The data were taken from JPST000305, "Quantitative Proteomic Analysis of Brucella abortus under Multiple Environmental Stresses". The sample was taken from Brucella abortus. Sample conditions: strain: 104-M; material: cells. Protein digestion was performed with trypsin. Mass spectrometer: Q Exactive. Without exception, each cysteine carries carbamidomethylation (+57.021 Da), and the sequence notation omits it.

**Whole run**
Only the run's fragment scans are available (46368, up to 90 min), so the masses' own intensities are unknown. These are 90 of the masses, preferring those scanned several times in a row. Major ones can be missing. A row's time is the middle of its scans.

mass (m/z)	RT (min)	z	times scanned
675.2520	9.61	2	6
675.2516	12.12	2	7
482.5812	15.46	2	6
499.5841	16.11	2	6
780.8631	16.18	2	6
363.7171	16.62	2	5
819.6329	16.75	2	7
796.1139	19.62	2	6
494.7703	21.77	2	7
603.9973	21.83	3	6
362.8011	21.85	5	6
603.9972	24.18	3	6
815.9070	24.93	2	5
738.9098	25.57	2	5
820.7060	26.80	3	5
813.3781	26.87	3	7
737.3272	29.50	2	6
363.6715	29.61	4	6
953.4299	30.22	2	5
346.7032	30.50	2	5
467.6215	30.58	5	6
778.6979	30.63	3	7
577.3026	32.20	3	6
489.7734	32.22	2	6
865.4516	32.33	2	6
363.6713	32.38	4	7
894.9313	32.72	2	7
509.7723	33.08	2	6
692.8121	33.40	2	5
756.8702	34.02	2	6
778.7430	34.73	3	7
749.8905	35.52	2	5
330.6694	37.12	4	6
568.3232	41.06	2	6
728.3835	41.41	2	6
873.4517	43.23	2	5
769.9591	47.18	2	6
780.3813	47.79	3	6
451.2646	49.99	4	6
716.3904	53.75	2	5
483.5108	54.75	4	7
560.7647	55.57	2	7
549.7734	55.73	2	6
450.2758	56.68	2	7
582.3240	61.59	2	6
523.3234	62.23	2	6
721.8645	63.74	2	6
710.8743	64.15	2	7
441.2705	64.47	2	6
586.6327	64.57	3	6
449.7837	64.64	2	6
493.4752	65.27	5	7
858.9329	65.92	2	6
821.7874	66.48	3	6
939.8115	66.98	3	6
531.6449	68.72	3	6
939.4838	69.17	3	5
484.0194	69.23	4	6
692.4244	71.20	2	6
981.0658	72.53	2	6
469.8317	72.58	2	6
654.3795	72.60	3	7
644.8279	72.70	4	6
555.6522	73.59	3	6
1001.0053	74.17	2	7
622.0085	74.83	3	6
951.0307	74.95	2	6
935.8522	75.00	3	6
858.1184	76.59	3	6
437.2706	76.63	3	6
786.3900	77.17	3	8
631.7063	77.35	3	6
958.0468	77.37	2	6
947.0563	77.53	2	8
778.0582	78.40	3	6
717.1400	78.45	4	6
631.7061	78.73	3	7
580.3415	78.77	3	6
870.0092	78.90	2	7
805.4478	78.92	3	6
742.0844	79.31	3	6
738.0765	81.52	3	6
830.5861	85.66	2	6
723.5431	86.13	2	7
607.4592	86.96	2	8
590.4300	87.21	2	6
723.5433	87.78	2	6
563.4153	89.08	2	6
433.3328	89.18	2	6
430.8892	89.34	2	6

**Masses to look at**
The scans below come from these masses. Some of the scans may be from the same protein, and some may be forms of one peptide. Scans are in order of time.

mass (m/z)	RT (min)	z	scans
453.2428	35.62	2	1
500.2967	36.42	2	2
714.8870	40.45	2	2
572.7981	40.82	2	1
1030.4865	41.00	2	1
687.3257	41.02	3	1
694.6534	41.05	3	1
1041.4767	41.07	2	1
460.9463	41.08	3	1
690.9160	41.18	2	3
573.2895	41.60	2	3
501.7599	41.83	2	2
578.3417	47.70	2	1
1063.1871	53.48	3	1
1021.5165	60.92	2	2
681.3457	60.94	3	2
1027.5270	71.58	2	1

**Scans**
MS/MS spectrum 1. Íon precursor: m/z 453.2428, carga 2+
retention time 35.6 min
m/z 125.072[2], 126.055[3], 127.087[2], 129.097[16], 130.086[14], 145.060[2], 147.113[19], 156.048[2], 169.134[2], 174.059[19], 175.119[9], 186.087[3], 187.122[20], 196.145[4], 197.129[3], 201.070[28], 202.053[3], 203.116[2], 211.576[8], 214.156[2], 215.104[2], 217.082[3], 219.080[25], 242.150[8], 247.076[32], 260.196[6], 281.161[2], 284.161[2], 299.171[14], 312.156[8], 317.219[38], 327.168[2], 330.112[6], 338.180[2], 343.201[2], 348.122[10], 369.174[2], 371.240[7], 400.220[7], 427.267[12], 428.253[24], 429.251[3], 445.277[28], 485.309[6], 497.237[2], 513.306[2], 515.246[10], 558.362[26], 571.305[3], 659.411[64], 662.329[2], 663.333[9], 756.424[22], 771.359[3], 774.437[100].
Rank 1: MDTLQGLK
Probability: 99%
Could also be: none
Source protein: DNA-directed RNA polymerase subunit beta' (rpoC, Q57CP9)
Ions assigned:
147.113 → y_1+
260.196 → y_2+
317.219 → y_3+
445.277 → y_4+
558.362 → y_5+
659.411 → y_6+
774.437 → y_7+
247.076 → b_2+
348.122 → b_3+
130.086 → y_1-NH3+
427.267 → y_4-H2O+
428.253 → y_4-NH3+
756.424 → y_7-H2O+
330.112 → b_3-H2O+
219.080 → a_2+
186.087 → internal QG
214.156 → internal LQ-CO
217.082 → internal DT
242.150 → internal LQ
299.171 → internal LQG
343.201 → internal TLQ
400.220 → internal TLQG

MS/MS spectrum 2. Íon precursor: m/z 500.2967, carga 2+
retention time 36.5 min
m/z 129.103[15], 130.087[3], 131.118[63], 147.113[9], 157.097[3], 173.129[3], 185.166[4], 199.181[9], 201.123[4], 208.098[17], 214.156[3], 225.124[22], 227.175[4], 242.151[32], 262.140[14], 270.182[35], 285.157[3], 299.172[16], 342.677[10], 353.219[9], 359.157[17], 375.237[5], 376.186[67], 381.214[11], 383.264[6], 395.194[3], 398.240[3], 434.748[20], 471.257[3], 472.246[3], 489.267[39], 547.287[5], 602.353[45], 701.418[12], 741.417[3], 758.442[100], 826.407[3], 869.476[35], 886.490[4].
Rank 1: LQGVLINDK
Probability: 99%
Could also be: none
Source protein: DNA-directed RNA polymerase subunit beta' (rpoC, Q57CP9)
Ions assigned:
147.113 → y_1+
262.140 → y_2+
376.186 → y_3+
489.267 → y_4+
602.353 → y_5+
701.418 → y_6+
758.442 → y_7+
886.490 → y_8+
242.151 → b_2+
299.172 → b_3+
398.240 → b_4+
129.103 → y_1-H2O+
130.087 → y_1-NH3+
359.157 → y_3-NH3+
471.257 → y_4-H2O+
472.246 → y_4-NH3+
741.417 → y_7-NH3+
869.476 → y_8-NH3+
434.748 → y_8-H2O++
225.124 → b_2-NH3+
381.214 → b_4-NH3+
214.156 → a_2+
157.097 → internal GV
199.181 → internal LI-CO
227.175 → internal LI
270.182 → internal GVL
285.157 → internal QGV
383.264 → internal GVLI

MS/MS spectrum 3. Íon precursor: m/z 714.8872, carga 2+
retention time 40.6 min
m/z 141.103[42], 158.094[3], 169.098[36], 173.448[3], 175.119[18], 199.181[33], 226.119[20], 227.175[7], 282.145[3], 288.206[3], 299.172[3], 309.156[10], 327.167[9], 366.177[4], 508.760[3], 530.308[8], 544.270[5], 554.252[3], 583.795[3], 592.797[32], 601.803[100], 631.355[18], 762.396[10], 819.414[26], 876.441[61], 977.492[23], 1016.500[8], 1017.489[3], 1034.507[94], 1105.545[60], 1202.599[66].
Rank 1: LIPAGTGGMTNQIR
Probability: 99%
Could also be: none
Source protein: DNA-directed RNA polymerase subunit beta' (rpoC, Q57CP9)
Ions assigned:
175.119 → y_1+
288.206 → y_2+
530.308 → y_4+
631.355 → y_5+
762.396 → y_6+
819.414 → y_7+
876.441 → y_8+
977.492 → y_9+
1034.507 → y_10+
1105.545 → y_11+
1202.599 → y_12+
601.803 → y_12++
227.175 → b_2+
158.094 → y_1-NH3+
1016.500 → y_10-H2O+
1017.489 → y_10-NH3+
544.270 → y_11-H2O++
592.797 → y_12-H2O++
199.181 → a_2+
141.103 → internal PA-CO
169.098 → internal PA
226.119 → internal PAG
327.167 → internal PAGT

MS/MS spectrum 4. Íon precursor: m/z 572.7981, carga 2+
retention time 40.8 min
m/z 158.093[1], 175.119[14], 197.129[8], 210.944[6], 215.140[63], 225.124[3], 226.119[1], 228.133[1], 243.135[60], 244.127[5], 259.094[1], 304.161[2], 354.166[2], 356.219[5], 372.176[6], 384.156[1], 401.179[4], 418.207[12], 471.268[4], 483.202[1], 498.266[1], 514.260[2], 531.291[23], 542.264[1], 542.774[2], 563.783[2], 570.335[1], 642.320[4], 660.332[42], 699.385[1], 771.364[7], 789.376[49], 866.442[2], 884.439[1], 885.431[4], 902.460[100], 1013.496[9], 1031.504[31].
Rank 1: IELEEINER
Probability: 99%
Could also be: none
Source protein: DNA-directed RNA polymerase subunit beta' (rpoC, Q57CP9)
Ions assigned:
175.119 → y_1+
304.161 → y_2+
418.207 → y_3+
531.291 → y_4+
660.332 → y_5+
789.376 → y_6+
902.460 → y_7+
1031.504 → y_8+
243.135 → b_2+
356.219 → b_3+
158.093 → y_1-NH3+
401.179 → y_3-NH3+
514.260 → y_4-NH3+
642.320 → y_5-H2O+
771.364 → y_6-H2O+
885.431 → y_7-NH3+
1013.496 → y_8-H2O+
225.124 → b_2-H2O+
215.140 → a_2+
228.133 → internal IN
259.094 → internal EE
354.166 → internal ELE-H2O
372.176 → internal ELE

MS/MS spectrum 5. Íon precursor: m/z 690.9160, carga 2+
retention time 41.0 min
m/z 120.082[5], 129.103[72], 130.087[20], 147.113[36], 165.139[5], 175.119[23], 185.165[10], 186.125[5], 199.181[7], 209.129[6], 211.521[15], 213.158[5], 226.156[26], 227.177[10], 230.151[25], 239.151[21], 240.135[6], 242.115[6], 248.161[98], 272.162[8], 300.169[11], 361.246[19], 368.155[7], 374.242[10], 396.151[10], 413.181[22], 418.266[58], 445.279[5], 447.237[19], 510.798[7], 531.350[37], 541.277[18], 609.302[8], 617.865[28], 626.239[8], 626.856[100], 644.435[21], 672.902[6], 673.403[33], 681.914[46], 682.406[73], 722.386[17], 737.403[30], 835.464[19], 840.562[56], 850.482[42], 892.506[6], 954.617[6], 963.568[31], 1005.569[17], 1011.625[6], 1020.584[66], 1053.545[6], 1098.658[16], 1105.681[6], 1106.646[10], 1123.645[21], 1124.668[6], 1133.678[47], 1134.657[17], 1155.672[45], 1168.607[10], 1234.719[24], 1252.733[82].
Rank 1: KPGSGNPVLLGITK
Probability: 99%
Could also be: none
Source protein: DNA-directed RNA polymerase subunit beta' (rpoC, Q57CP9)
Ions assigned:
147.113 → y_1+
248.161 → y_2+
361.246 → y_3+
418.266 → y_4+
531.350 → y_5+
644.435 → y_6+
840.562 → y_8+
954.617 → y_9+
1011.625 → y_10+
1098.658 → y_11+
1155.672 → y_12+
1252.733 → y_13+
226.156 → b_2+
541.277 → b_6+
737.403 → b_8+
850.482 → b_9+
963.568 → b_10+
1020.584 → b_11+
510.798 → b_11++
1133.678 → b_12+
1234.719 → b_13+
617.865 → b_13++
129.103 → y_1-H2O+
130.087 → y_1-NH3+
230.151 → y_2-H2O+
209.129 → b_2-NH3+
1105.681 → a_12+
681.914 → parent-H2O++
682.406 → parent-NH3++
199.181 → internal LL-CO
227.177 → internal LL
242.115 → internal PGS
272.162 → internal GIT
413.181 → internal PGSGN

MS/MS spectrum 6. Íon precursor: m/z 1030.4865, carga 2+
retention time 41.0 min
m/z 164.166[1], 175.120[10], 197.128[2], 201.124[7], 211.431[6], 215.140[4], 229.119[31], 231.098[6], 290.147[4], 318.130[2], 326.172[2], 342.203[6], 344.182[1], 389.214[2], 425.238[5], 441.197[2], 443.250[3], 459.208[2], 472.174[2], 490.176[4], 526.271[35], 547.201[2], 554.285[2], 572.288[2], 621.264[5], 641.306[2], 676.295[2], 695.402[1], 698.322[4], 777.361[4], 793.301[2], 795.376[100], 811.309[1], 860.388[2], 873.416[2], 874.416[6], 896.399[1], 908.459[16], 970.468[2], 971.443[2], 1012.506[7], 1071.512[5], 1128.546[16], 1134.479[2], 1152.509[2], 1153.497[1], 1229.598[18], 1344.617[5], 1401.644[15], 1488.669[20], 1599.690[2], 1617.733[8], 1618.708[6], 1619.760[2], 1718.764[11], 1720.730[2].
Rank 1: VEITESGDTGYIPGDHVDR
Probability: 99%
Could also be: none
Source protein: DNA-directed RNA polymerase subunit beta' (rpoC, Q57CP9)
Ions assigned:
175.120 → y_1+
290.147 → y_2+
389.214 → y_3+
526.271 → y_4+
641.306 → y_5+
698.322 → y_6+
795.376 → y_7+
908.459 → y_8+
1071.512 → y_9+
1128.546 → y_10+
1229.598 → y_11+
1344.617 → y_12+
1401.644 → y_13+
1488.669 → y_14+
1617.733 → y_15+
1718.764 → y_16+
229.119 → b_2+
342.203 → b_3+
443.250 → b_4+
572.288 → b_5+
1152.509 → b_11+
777.361 → y_7-H2O+
1599.690 → y_15-H2O+
425.238 → b_4-H2O+
554.285 → b_5-H2O+
971.443 → b_10-H2O+
201.124 → a_2+
197.128 → internal IT-H2O
215.140 → internal IT
231.098 → internal TE
318.130 → internal TES
326.172 → internal EIT-H2O
344.182 → internal EIT
621.264 → internal PGDHVD

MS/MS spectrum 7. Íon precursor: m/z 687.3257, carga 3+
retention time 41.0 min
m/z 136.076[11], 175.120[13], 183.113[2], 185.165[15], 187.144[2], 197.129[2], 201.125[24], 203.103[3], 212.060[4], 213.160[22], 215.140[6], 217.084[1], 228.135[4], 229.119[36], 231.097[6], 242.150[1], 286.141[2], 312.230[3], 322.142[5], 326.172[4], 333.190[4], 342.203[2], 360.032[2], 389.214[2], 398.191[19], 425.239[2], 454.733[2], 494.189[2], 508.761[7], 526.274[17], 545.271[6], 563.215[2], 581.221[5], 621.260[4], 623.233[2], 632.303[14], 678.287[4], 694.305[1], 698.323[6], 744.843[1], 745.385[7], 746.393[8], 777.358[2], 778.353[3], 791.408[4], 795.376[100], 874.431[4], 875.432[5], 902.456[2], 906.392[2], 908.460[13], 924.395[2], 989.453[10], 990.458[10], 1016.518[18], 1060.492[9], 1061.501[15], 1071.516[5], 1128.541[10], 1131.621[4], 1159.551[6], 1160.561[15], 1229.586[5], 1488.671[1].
Same neutral mass as scan 6, at another charge and at about the same time. Shared peaks include that scan's y_4+, y_6+, y_7+, y_8+, y_9+, y_10+, y_11+ and y_14+.
Rank 1: VEITESGDTGYIPGDHVDR
Probability: 99%
Could also be: none
Source protein: DNA-directed RNA polymerase subunit beta' (rpoC, Q57CP9)
Ions assigned:
175.120 → y_1+
389.214 → y_3+
526.274 → y_4+
698.323 → y_6+
795.376 → y_7+
398.191 → y_7++
908.460 → y_8+
454.733 → y_8++
1071.516 → y_9+
1128.541 → y_10+
1229.586 → y_11+
1488.671 → y_14+
744.843 → y_14++
229.119 → b_2+
342.203 → b_3+
989.453 → b_10+
777.358 → y_7-H2O+
778.353 → y_7-NH3+
425.239 → b_4-H2O+
201.125 → a_2+
187.144 → internal IT-CO
197.129 → internal IT-H2O
203.103 → internal TE-CO
215.140 → internal IT
217.084 → internal ES
231.097 → internal TE
322.142 → internal TGY
621.260 → internal PGDHVD
136.076 → immonium Y
990.458 → b_10+ iso1
Another precursor seems to contribute: IVVADEISPDSAR [z=2] - b_2+ 213.160, b_3+ 312.230, y_3+ 333.190, y_5+ 545.271, y_6+ 632.303, y_7+ 745.385, y_8+ 874.431, y_10+ 1060.492

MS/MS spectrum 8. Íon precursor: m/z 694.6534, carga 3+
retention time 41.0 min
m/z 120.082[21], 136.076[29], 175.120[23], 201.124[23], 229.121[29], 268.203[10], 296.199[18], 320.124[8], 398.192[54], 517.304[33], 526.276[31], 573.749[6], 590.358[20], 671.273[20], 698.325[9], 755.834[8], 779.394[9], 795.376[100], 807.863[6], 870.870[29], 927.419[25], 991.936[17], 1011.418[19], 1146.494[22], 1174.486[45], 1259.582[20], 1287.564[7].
Compared with scan 6, the neutral mass is about 21.98 Da heavier. Shared peaks include scan 6's b_2+, y_1+, y_4+, y_6+ and y_7+. Shifted by that mass: that scan's b_11+ to 1174.486.
Rank 1: VEITESGDTGYIPGDHVDR plus a sodium ion in place of a proton (+21.982 Da), site not determined
Probability: 90%
Could also be: none
Source protein: DNA-directed RNA polymerase subunit beta' (rpoC, Q57CP9)
Ions assigned:
175.120 → y_1+
526.276 → y_4+
698.325 → y_6+
795.376 → y_7+
398.192 → y_7++
755.834 → y_14++
870.870 → y_16++
927.419 → y_17++
991.936 → y_18++
229.121 → b_2+
1011.418 → b_10+
1174.486 → b_11+
1287.564 → b_12+
201.124 → a_2+
1146.494 → a_11+
1259.582 → a_12+
136.076 → immonium Y

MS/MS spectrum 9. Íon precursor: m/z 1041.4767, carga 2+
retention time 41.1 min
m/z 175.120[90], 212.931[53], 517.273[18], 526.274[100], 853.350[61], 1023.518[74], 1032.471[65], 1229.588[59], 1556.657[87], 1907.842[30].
Rank 1: VEITESGDTGYIPGDHVDR and a sodium ion in place of a proton (+21.982 Da), position not fixed by the fragments
Probability: 40%
Could also be: anything else 60%
Source protein: DNA-directed RNA polymerase subunit beta' (rpoC, Q57CP9), if the peptide is right
Ions assigned:
175.120 → y_1+
526.274 → y_4+
1229.588 → y_11+
853.350 → b_8+
1556.657 → b_15+
1907.842 → b_18+
1032.471 → parent-H2O++

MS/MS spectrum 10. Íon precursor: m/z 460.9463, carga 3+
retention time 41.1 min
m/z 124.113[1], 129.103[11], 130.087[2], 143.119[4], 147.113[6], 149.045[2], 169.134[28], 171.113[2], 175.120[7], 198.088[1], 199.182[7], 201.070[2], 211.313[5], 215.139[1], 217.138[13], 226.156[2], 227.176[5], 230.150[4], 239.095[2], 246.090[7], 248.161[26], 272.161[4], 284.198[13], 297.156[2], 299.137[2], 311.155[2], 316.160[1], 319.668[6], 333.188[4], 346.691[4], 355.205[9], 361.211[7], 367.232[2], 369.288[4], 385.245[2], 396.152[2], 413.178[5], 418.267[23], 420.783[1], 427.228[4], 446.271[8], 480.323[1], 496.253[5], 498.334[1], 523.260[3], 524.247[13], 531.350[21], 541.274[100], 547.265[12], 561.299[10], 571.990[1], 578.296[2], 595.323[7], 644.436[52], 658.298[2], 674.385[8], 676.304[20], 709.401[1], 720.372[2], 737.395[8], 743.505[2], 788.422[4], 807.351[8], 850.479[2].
The same neutral mass as scan 5, in a different charge state and at about the same time. Shared peaks include that scan's b_6+, b_8+, b_9+, y_1+, y_2+, y_4+, y_5+ and y_6+.
Rank 1: KPGSGNPVLLGITK
Probability: 99%
Could also be: none
Source protein: DNA-directed RNA polymerase subunit beta' (rpoC, Q57CP9)
Ions assigned:
147.113 → y_1+
248.161 → y_2+
418.267 → y_4+
531.350 → y_5+
644.436 → y_6+
743.505 → y_7+
420.783 → y_8++
226.156 → b_2+
427.228 → b_5+
541.274 → b_6+
319.668 → b_7++
737.395 → b_8+
850.479 → b_9+
129.103 → y_1-H2O+
130.087 → y_1-NH3+
230.150 → y_2-H2O+
523.260 → b_6-H2O+
524.247 → b_6-NH3+
311.155 → b_7-NH3++
720.372 → b_8-NH3+
709.401 → a_8+
143.119 → internal LG-CO
171.113 → internal LG
199.182 → internal LL-CO
215.139 → internal IT
227.176 → internal LL
272.161 → internal GIT
284.198 → internal LLG
299.137 → internal PGSG
385.245 → internal LGIT
413.178 → internal PGSGN
480.323 → internal PVLLG

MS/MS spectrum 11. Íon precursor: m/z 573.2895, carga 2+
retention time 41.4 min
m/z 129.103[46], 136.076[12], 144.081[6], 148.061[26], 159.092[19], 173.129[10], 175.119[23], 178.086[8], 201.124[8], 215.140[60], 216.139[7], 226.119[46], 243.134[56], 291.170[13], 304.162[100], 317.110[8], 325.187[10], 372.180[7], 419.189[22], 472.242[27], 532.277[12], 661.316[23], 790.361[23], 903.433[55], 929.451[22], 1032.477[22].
Compared with scan 4, this peptide measures about 0.98 Da heavier. Recurring here: that scan's b_2+, y_1+ and y_2+. Shifted by that mass: that scan's y_3+ to 419.189, y_4+ to 532.277, y_5+ to 661.316, y_6+ to 790.361, y_7+ to 903.433.
Rank 1: IELEEIN[+0.9840]ER
Probability: 99%
Could also be: none
Source protein: DNA-directed RNA polymerase subunit beta' (rpoC, Q57CP9)
Ions assigned:
175.119 → y_1+
304.162 → y_2+
419.189 → y_3+
532.277 → y_4+
661.316 → y_5+
790.361 → y_6+
903.433 → y_7+
1032.477 → y_8+
243.134 → b_2+
215.140 → a_2+
372.180 → internal ELE

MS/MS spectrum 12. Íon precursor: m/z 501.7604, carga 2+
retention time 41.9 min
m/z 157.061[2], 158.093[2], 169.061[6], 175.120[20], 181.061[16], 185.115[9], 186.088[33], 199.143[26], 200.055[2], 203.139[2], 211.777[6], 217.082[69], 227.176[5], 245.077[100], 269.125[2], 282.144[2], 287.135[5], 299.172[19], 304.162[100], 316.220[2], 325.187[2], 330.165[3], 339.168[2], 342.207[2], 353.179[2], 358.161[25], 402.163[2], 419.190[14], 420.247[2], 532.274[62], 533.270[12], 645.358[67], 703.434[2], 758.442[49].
Rank 1: DELIIDER
Probability: 99%
Could also be: none
Source protein: DNA-directed RNA polymerase subunit beta' (rpoC, Q57CP9)
Ions assigned:
175.120 → y_1+
304.162 → y_2+
419.190 → y_3+
532.274 → y_4+
645.358 → y_5+
758.442 → y_6+
245.077 → b_2+
358.161 → b_3+
158.093 → y_1-NH3+
287.135 → y_2-NH3+
402.163 → y_3-NH3+
217.082 → a_2+
330.165 → a_3+
227.176 → internal LI

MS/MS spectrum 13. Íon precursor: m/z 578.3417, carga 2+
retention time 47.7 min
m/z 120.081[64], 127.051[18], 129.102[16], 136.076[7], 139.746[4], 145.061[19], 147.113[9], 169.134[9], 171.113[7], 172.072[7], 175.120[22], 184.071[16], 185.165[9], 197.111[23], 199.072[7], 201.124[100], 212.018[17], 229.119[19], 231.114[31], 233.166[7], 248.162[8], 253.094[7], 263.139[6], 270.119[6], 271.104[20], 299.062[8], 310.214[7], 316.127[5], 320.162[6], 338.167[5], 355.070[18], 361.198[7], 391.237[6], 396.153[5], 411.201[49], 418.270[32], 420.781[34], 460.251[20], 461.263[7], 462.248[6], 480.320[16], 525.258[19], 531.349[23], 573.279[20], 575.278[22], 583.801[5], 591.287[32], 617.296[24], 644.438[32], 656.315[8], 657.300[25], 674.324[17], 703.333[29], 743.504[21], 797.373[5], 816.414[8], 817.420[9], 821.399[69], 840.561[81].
Compared with scan 10, the neutral mass is about 225.15 Da lighter. Shared peaks include that scan's y_1+, y_2+, y_4+, y_5+, y_6+, y_7+ and y_8++. Moved by the same mass: scan 10's b_6+ to 316.127 (b_4+ here).
Rank 1: GSGNPVLLGITK
Probability: 99%
Could also be: none
Source protein: DNA-directed RNA polymerase subunit beta' (rpoC, Q57CP9)
Ions assigned:
147.113 → y_1+
248.162 → y_2+
418.270 → y_4+
531.349 → y_5+
644.438 → y_6+
743.504 → y_7+
840.561 → y_8+
420.781 → y_8++
145.061 → b_2+
316.127 → b_4+
129.102 → y_1-H2O+
127.051 → b_2-H2O+
184.071 → b_3-H2O+
396.153 → b_5-NH3+
310.214 → internal PVL
480.320 → internal PVLLG

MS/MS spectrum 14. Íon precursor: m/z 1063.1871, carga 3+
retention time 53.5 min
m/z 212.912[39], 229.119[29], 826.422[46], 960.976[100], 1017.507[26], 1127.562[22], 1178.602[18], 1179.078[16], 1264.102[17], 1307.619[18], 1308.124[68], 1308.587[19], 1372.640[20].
Rank 1: VEITESGDTGYIPGDHVDRIELEEINER as its M+2 isotope
Probability: 90%
Could also be: none
Source protein: DNA-directed RNA polymerase subunit beta' (rpoC, Q57CP9)
Ions assigned:
826.422 → y_13++
960.976 → y_16++
1017.507 → y_17++
1127.562 → y_19++
1264.102 → y_22++
1307.619 → y_23++
229.119 → b_2+
1308.124 → y_23++ iso1

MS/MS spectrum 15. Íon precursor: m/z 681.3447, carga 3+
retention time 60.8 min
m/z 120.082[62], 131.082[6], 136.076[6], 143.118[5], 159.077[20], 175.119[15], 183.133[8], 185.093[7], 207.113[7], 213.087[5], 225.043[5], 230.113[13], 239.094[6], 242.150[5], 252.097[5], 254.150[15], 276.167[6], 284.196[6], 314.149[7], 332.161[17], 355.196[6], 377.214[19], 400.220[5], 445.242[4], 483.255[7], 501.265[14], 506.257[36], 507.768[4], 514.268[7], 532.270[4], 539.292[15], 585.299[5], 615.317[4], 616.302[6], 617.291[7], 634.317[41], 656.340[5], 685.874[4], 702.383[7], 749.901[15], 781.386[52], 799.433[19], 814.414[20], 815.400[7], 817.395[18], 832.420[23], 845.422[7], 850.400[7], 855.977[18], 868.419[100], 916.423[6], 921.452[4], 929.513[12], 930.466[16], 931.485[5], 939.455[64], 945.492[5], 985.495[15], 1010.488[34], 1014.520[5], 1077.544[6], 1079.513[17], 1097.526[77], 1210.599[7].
Rank 1: ASLQTPSFISAASFQETTR
Probability: 99%
Could also be: none
Source protein: DNA-directed RNA polymerase subunit beta' (rpoC, Q57CP9)
Ions assigned:
175.119 → y_1+
276.167 → y_2+
377.214 → y_3+
506.257 → y_4+
634.317 → y_5+
781.386 → y_6+
868.419 → y_7+
939.455 → y_8+
1010.488 → y_9+
1097.526 → y_10+
1210.599 → y_11+
159.077 → b_2+
400.220 → b_4+
501.265 → b_5+
832.420 → b_8+
616.302 → y_5-H2O+
617.291 → y_5-NH3+
850.400 → y_7-H2O+
921.452 → y_8-H2O+
1079.513 → y_10-H2O+
254.150 → b_3-H2O+
483.255 → b_5-H2O+
814.414 → b_8-H2O+
815.400 → b_8-NH3+
1014.520 → b_10-H2O+
131.082 → a_2+
185.093 → internal PS
230.113 → internal QT
242.150 → internal LQ
314.149 → internal PSF-H2O
332.161 → internal PSF
445.242 → internal PSFI
120.082 → immonium F

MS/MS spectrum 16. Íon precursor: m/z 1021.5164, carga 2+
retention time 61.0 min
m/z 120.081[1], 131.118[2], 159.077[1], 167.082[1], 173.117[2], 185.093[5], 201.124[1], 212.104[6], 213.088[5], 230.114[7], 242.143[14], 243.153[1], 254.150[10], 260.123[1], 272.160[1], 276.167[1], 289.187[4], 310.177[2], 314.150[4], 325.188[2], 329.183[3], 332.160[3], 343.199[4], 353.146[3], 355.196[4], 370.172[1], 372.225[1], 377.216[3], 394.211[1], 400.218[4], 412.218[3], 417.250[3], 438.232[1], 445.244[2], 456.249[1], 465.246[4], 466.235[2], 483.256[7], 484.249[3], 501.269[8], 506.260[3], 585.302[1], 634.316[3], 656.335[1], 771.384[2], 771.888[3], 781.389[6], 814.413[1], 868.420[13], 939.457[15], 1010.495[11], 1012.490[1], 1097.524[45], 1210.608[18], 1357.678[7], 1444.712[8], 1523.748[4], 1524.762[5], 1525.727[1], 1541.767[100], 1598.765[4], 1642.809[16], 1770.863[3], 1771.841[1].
The same neutral mass as scan 15, at another charge and at about the same time. Recurring here: scan 15's y_4+, y_5+, y_6+, y_7+, y_8+, y_9+, y_10+ and y_11+.
Rank 1: ASLQTPSFISAASFQETTR
Probability: 99%
Could also be: none
Source protein: DNA-directed RNA polymerase subunit beta' (rpoC, Q57CP9)
Ions assigned:
276.167 → y_2+
377.216 → y_3+
506.260 → y_4+
634.316 → y_5+
781.389 → y_6+
868.420 → y_7+
939.457 → y_8+
1010.495 → y_9+
1097.524 → y_10+
1210.608 → y_11+
1357.678 → y_12+
1444.712 → y_13+
1541.767 → y_14+
771.384 → y_14++
1642.809 → y_15+
1770.863 → y_16+
159.077 → b_2+
272.160 → b_3+
400.218 → b_4+
501.269 → b_5+
1523.748 → y_14-H2O+
254.150 → b_3-H2O+
483.256 → b_5-H2O+
814.413 → b_8-H2O+
372.225 → a_4+
167.082 → internal PS-H2O
185.093 → internal PS
201.124 → internal SL
212.104 → internal QT-H2O
230.114 → internal QT
314.150 → internal PSF-H2O
325.188 → internal LQT-H2O
329.183 → internal SLQ
332.160 → internal PSF
343.199 → internal LQT
445.244 → internal PSFI
120.081 → immonium F
771.888 → y_14++ iso1
1524.762 → y_14-H2O+ iso1

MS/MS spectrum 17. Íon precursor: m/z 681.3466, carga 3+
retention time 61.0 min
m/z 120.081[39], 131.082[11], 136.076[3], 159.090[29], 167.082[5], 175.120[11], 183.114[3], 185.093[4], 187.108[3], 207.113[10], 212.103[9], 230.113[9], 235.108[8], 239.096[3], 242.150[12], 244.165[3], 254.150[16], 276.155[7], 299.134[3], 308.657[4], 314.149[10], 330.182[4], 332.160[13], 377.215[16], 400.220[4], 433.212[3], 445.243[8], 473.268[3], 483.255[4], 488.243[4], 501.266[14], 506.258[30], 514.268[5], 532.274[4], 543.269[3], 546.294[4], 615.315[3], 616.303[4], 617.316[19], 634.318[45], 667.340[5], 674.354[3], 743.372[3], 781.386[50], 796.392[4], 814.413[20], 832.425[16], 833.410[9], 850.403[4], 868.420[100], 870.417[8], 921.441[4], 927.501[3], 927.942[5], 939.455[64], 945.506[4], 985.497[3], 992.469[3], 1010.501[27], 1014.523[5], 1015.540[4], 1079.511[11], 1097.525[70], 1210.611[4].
The same neutral mass as scan 16, at another charge and at about the same time. Recurring here: scan 16's y_4+, y_5+, y_6+, y_7+, y_8+, y_9+, y_10+ and y_11+.
Rank 1: ASLQTPSFISAASFQETTR
Probability: 99%
Could also be: none
Source protein: DNA-directed RNA polymerase subunit beta' (rpoC, Q57CP9)
Ions assigned:
175.120 → y_1+
377.215 → y_3+
506.258 → y_4+
634.318 → y_5+
781.386 → y_6+
868.420 → y_7+
939.455 → y_8+
1010.501 → y_9+
1097.525 → y_10+
1210.611 → y_11+
400.220 → b_4+
501.266 → b_5+
832.425 → b_8+
945.506 → b_9+
488.243 → y_4-H2O+
616.303 → y_5-H2O+
308.657 → y_5-H2O++
850.403 → y_7-H2O+
921.441 → y_8-H2O+
1079.511 → y_10-H2O+
254.150 → b_3-H2O+
483.255 → b_5-H2O+
667.340 → b_7-H2O+
814.413 → b_8-H2O+
927.501 → b_9-H2O+
1014.523 → b_10-H2O+
131.082 → a_2+
244.165 → a_3+
167.082 → internal PS-H2O
185.093 → internal PS
207.113 → internal SF-CO
212.103 → internal QT-H2O
230.113 → internal QT
235.108 → internal SF
242.150 → internal LQ
314.149 → internal PSF-H2O
332.160 → internal PSF
433.212 → internal TPSF
445.243 → internal PSFI
532.274 → internal PSFIS
120.081 → immonium F

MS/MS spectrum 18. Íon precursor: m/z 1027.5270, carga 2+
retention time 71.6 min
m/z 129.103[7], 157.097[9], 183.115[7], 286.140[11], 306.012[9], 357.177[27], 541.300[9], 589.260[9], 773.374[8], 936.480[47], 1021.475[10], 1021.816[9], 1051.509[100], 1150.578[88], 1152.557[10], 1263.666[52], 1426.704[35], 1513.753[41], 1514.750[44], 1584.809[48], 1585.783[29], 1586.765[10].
Rank 1: GVEALASYLVN[+0.9840]EIQEVYR
Probability: 99%
Could also be: none
Source protein: DNA-directed RNA polymerase subunit beta' (rpoC, Q57CP9)
Ions assigned:
936.480 → y_7+
1051.509 → y_8+
1150.578 → y_9+
1263.666 → y_10+
1513.753 → y_12+
1584.809 → y_13+
157.097 → b_2+
286.140 → b_3+
357.177 → b_4+
541.300 → b_6+
129.103 → a_2+
1514.750 → y_12+ iso1

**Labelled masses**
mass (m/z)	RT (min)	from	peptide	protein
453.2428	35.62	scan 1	MDTLQGLK	rpoC
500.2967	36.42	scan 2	LQGVLINDK	rpoC
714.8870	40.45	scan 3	LIPAGTGGMTNQIR	rpoC
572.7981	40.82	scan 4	IELEEINER	rpoC
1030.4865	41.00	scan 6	VEITESGDTGYIPGDHVDR	rpoC
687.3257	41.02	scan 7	VEITESGDTGYIPGDHVDR	rpoC
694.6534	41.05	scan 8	VEITESGDTGYIPGDHVDR, carrying a sodium ion in place of a proton (+21.982 Da) at an undetermined site	rpoC
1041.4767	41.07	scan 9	VEITESGDTGYIPGDHVDR, carrying a sodium ion in place of a proton (+21.982 Da) at an undetermined site (only a guess)	rpoC, if the peptide is right
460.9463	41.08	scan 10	KPGSGNPVLLGITK	rpoC
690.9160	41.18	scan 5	KPGSGNPVLLGITK	rpoC
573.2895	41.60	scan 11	IELEEIN[+0.9840]ER	rpoC
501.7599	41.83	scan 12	DELIIDER	rpoC
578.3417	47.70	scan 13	GSGNPVLLGITK	rpoC
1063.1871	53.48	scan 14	VEITESGDTGYIPGDHVDRIELEEINER as its M+2 isotope	rpoC
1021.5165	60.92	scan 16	ASLQTPSFISAASFQETTR	rpoC
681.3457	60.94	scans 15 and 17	ASLQTPSFISAASFQETTR	rpoC
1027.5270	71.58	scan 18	GVEALASYLVN[+0.9840]EIQEVYR	rpoC

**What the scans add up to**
- Scans 1, 2, 3, 4, 5, 6, 7, 8, 10, 11, 12, 13, 14, 15, 16, 17 and 18: 11 peptides of DNA-directed RNA polymerase subunit beta' (rpoC, Q57CP9). These scans cover residues 1220-1246, 1259-1286, 1293-1325, 1336-1343, 1351-1364 and 1371-1378 of its 1400 residues. Scan 9 may belong here too.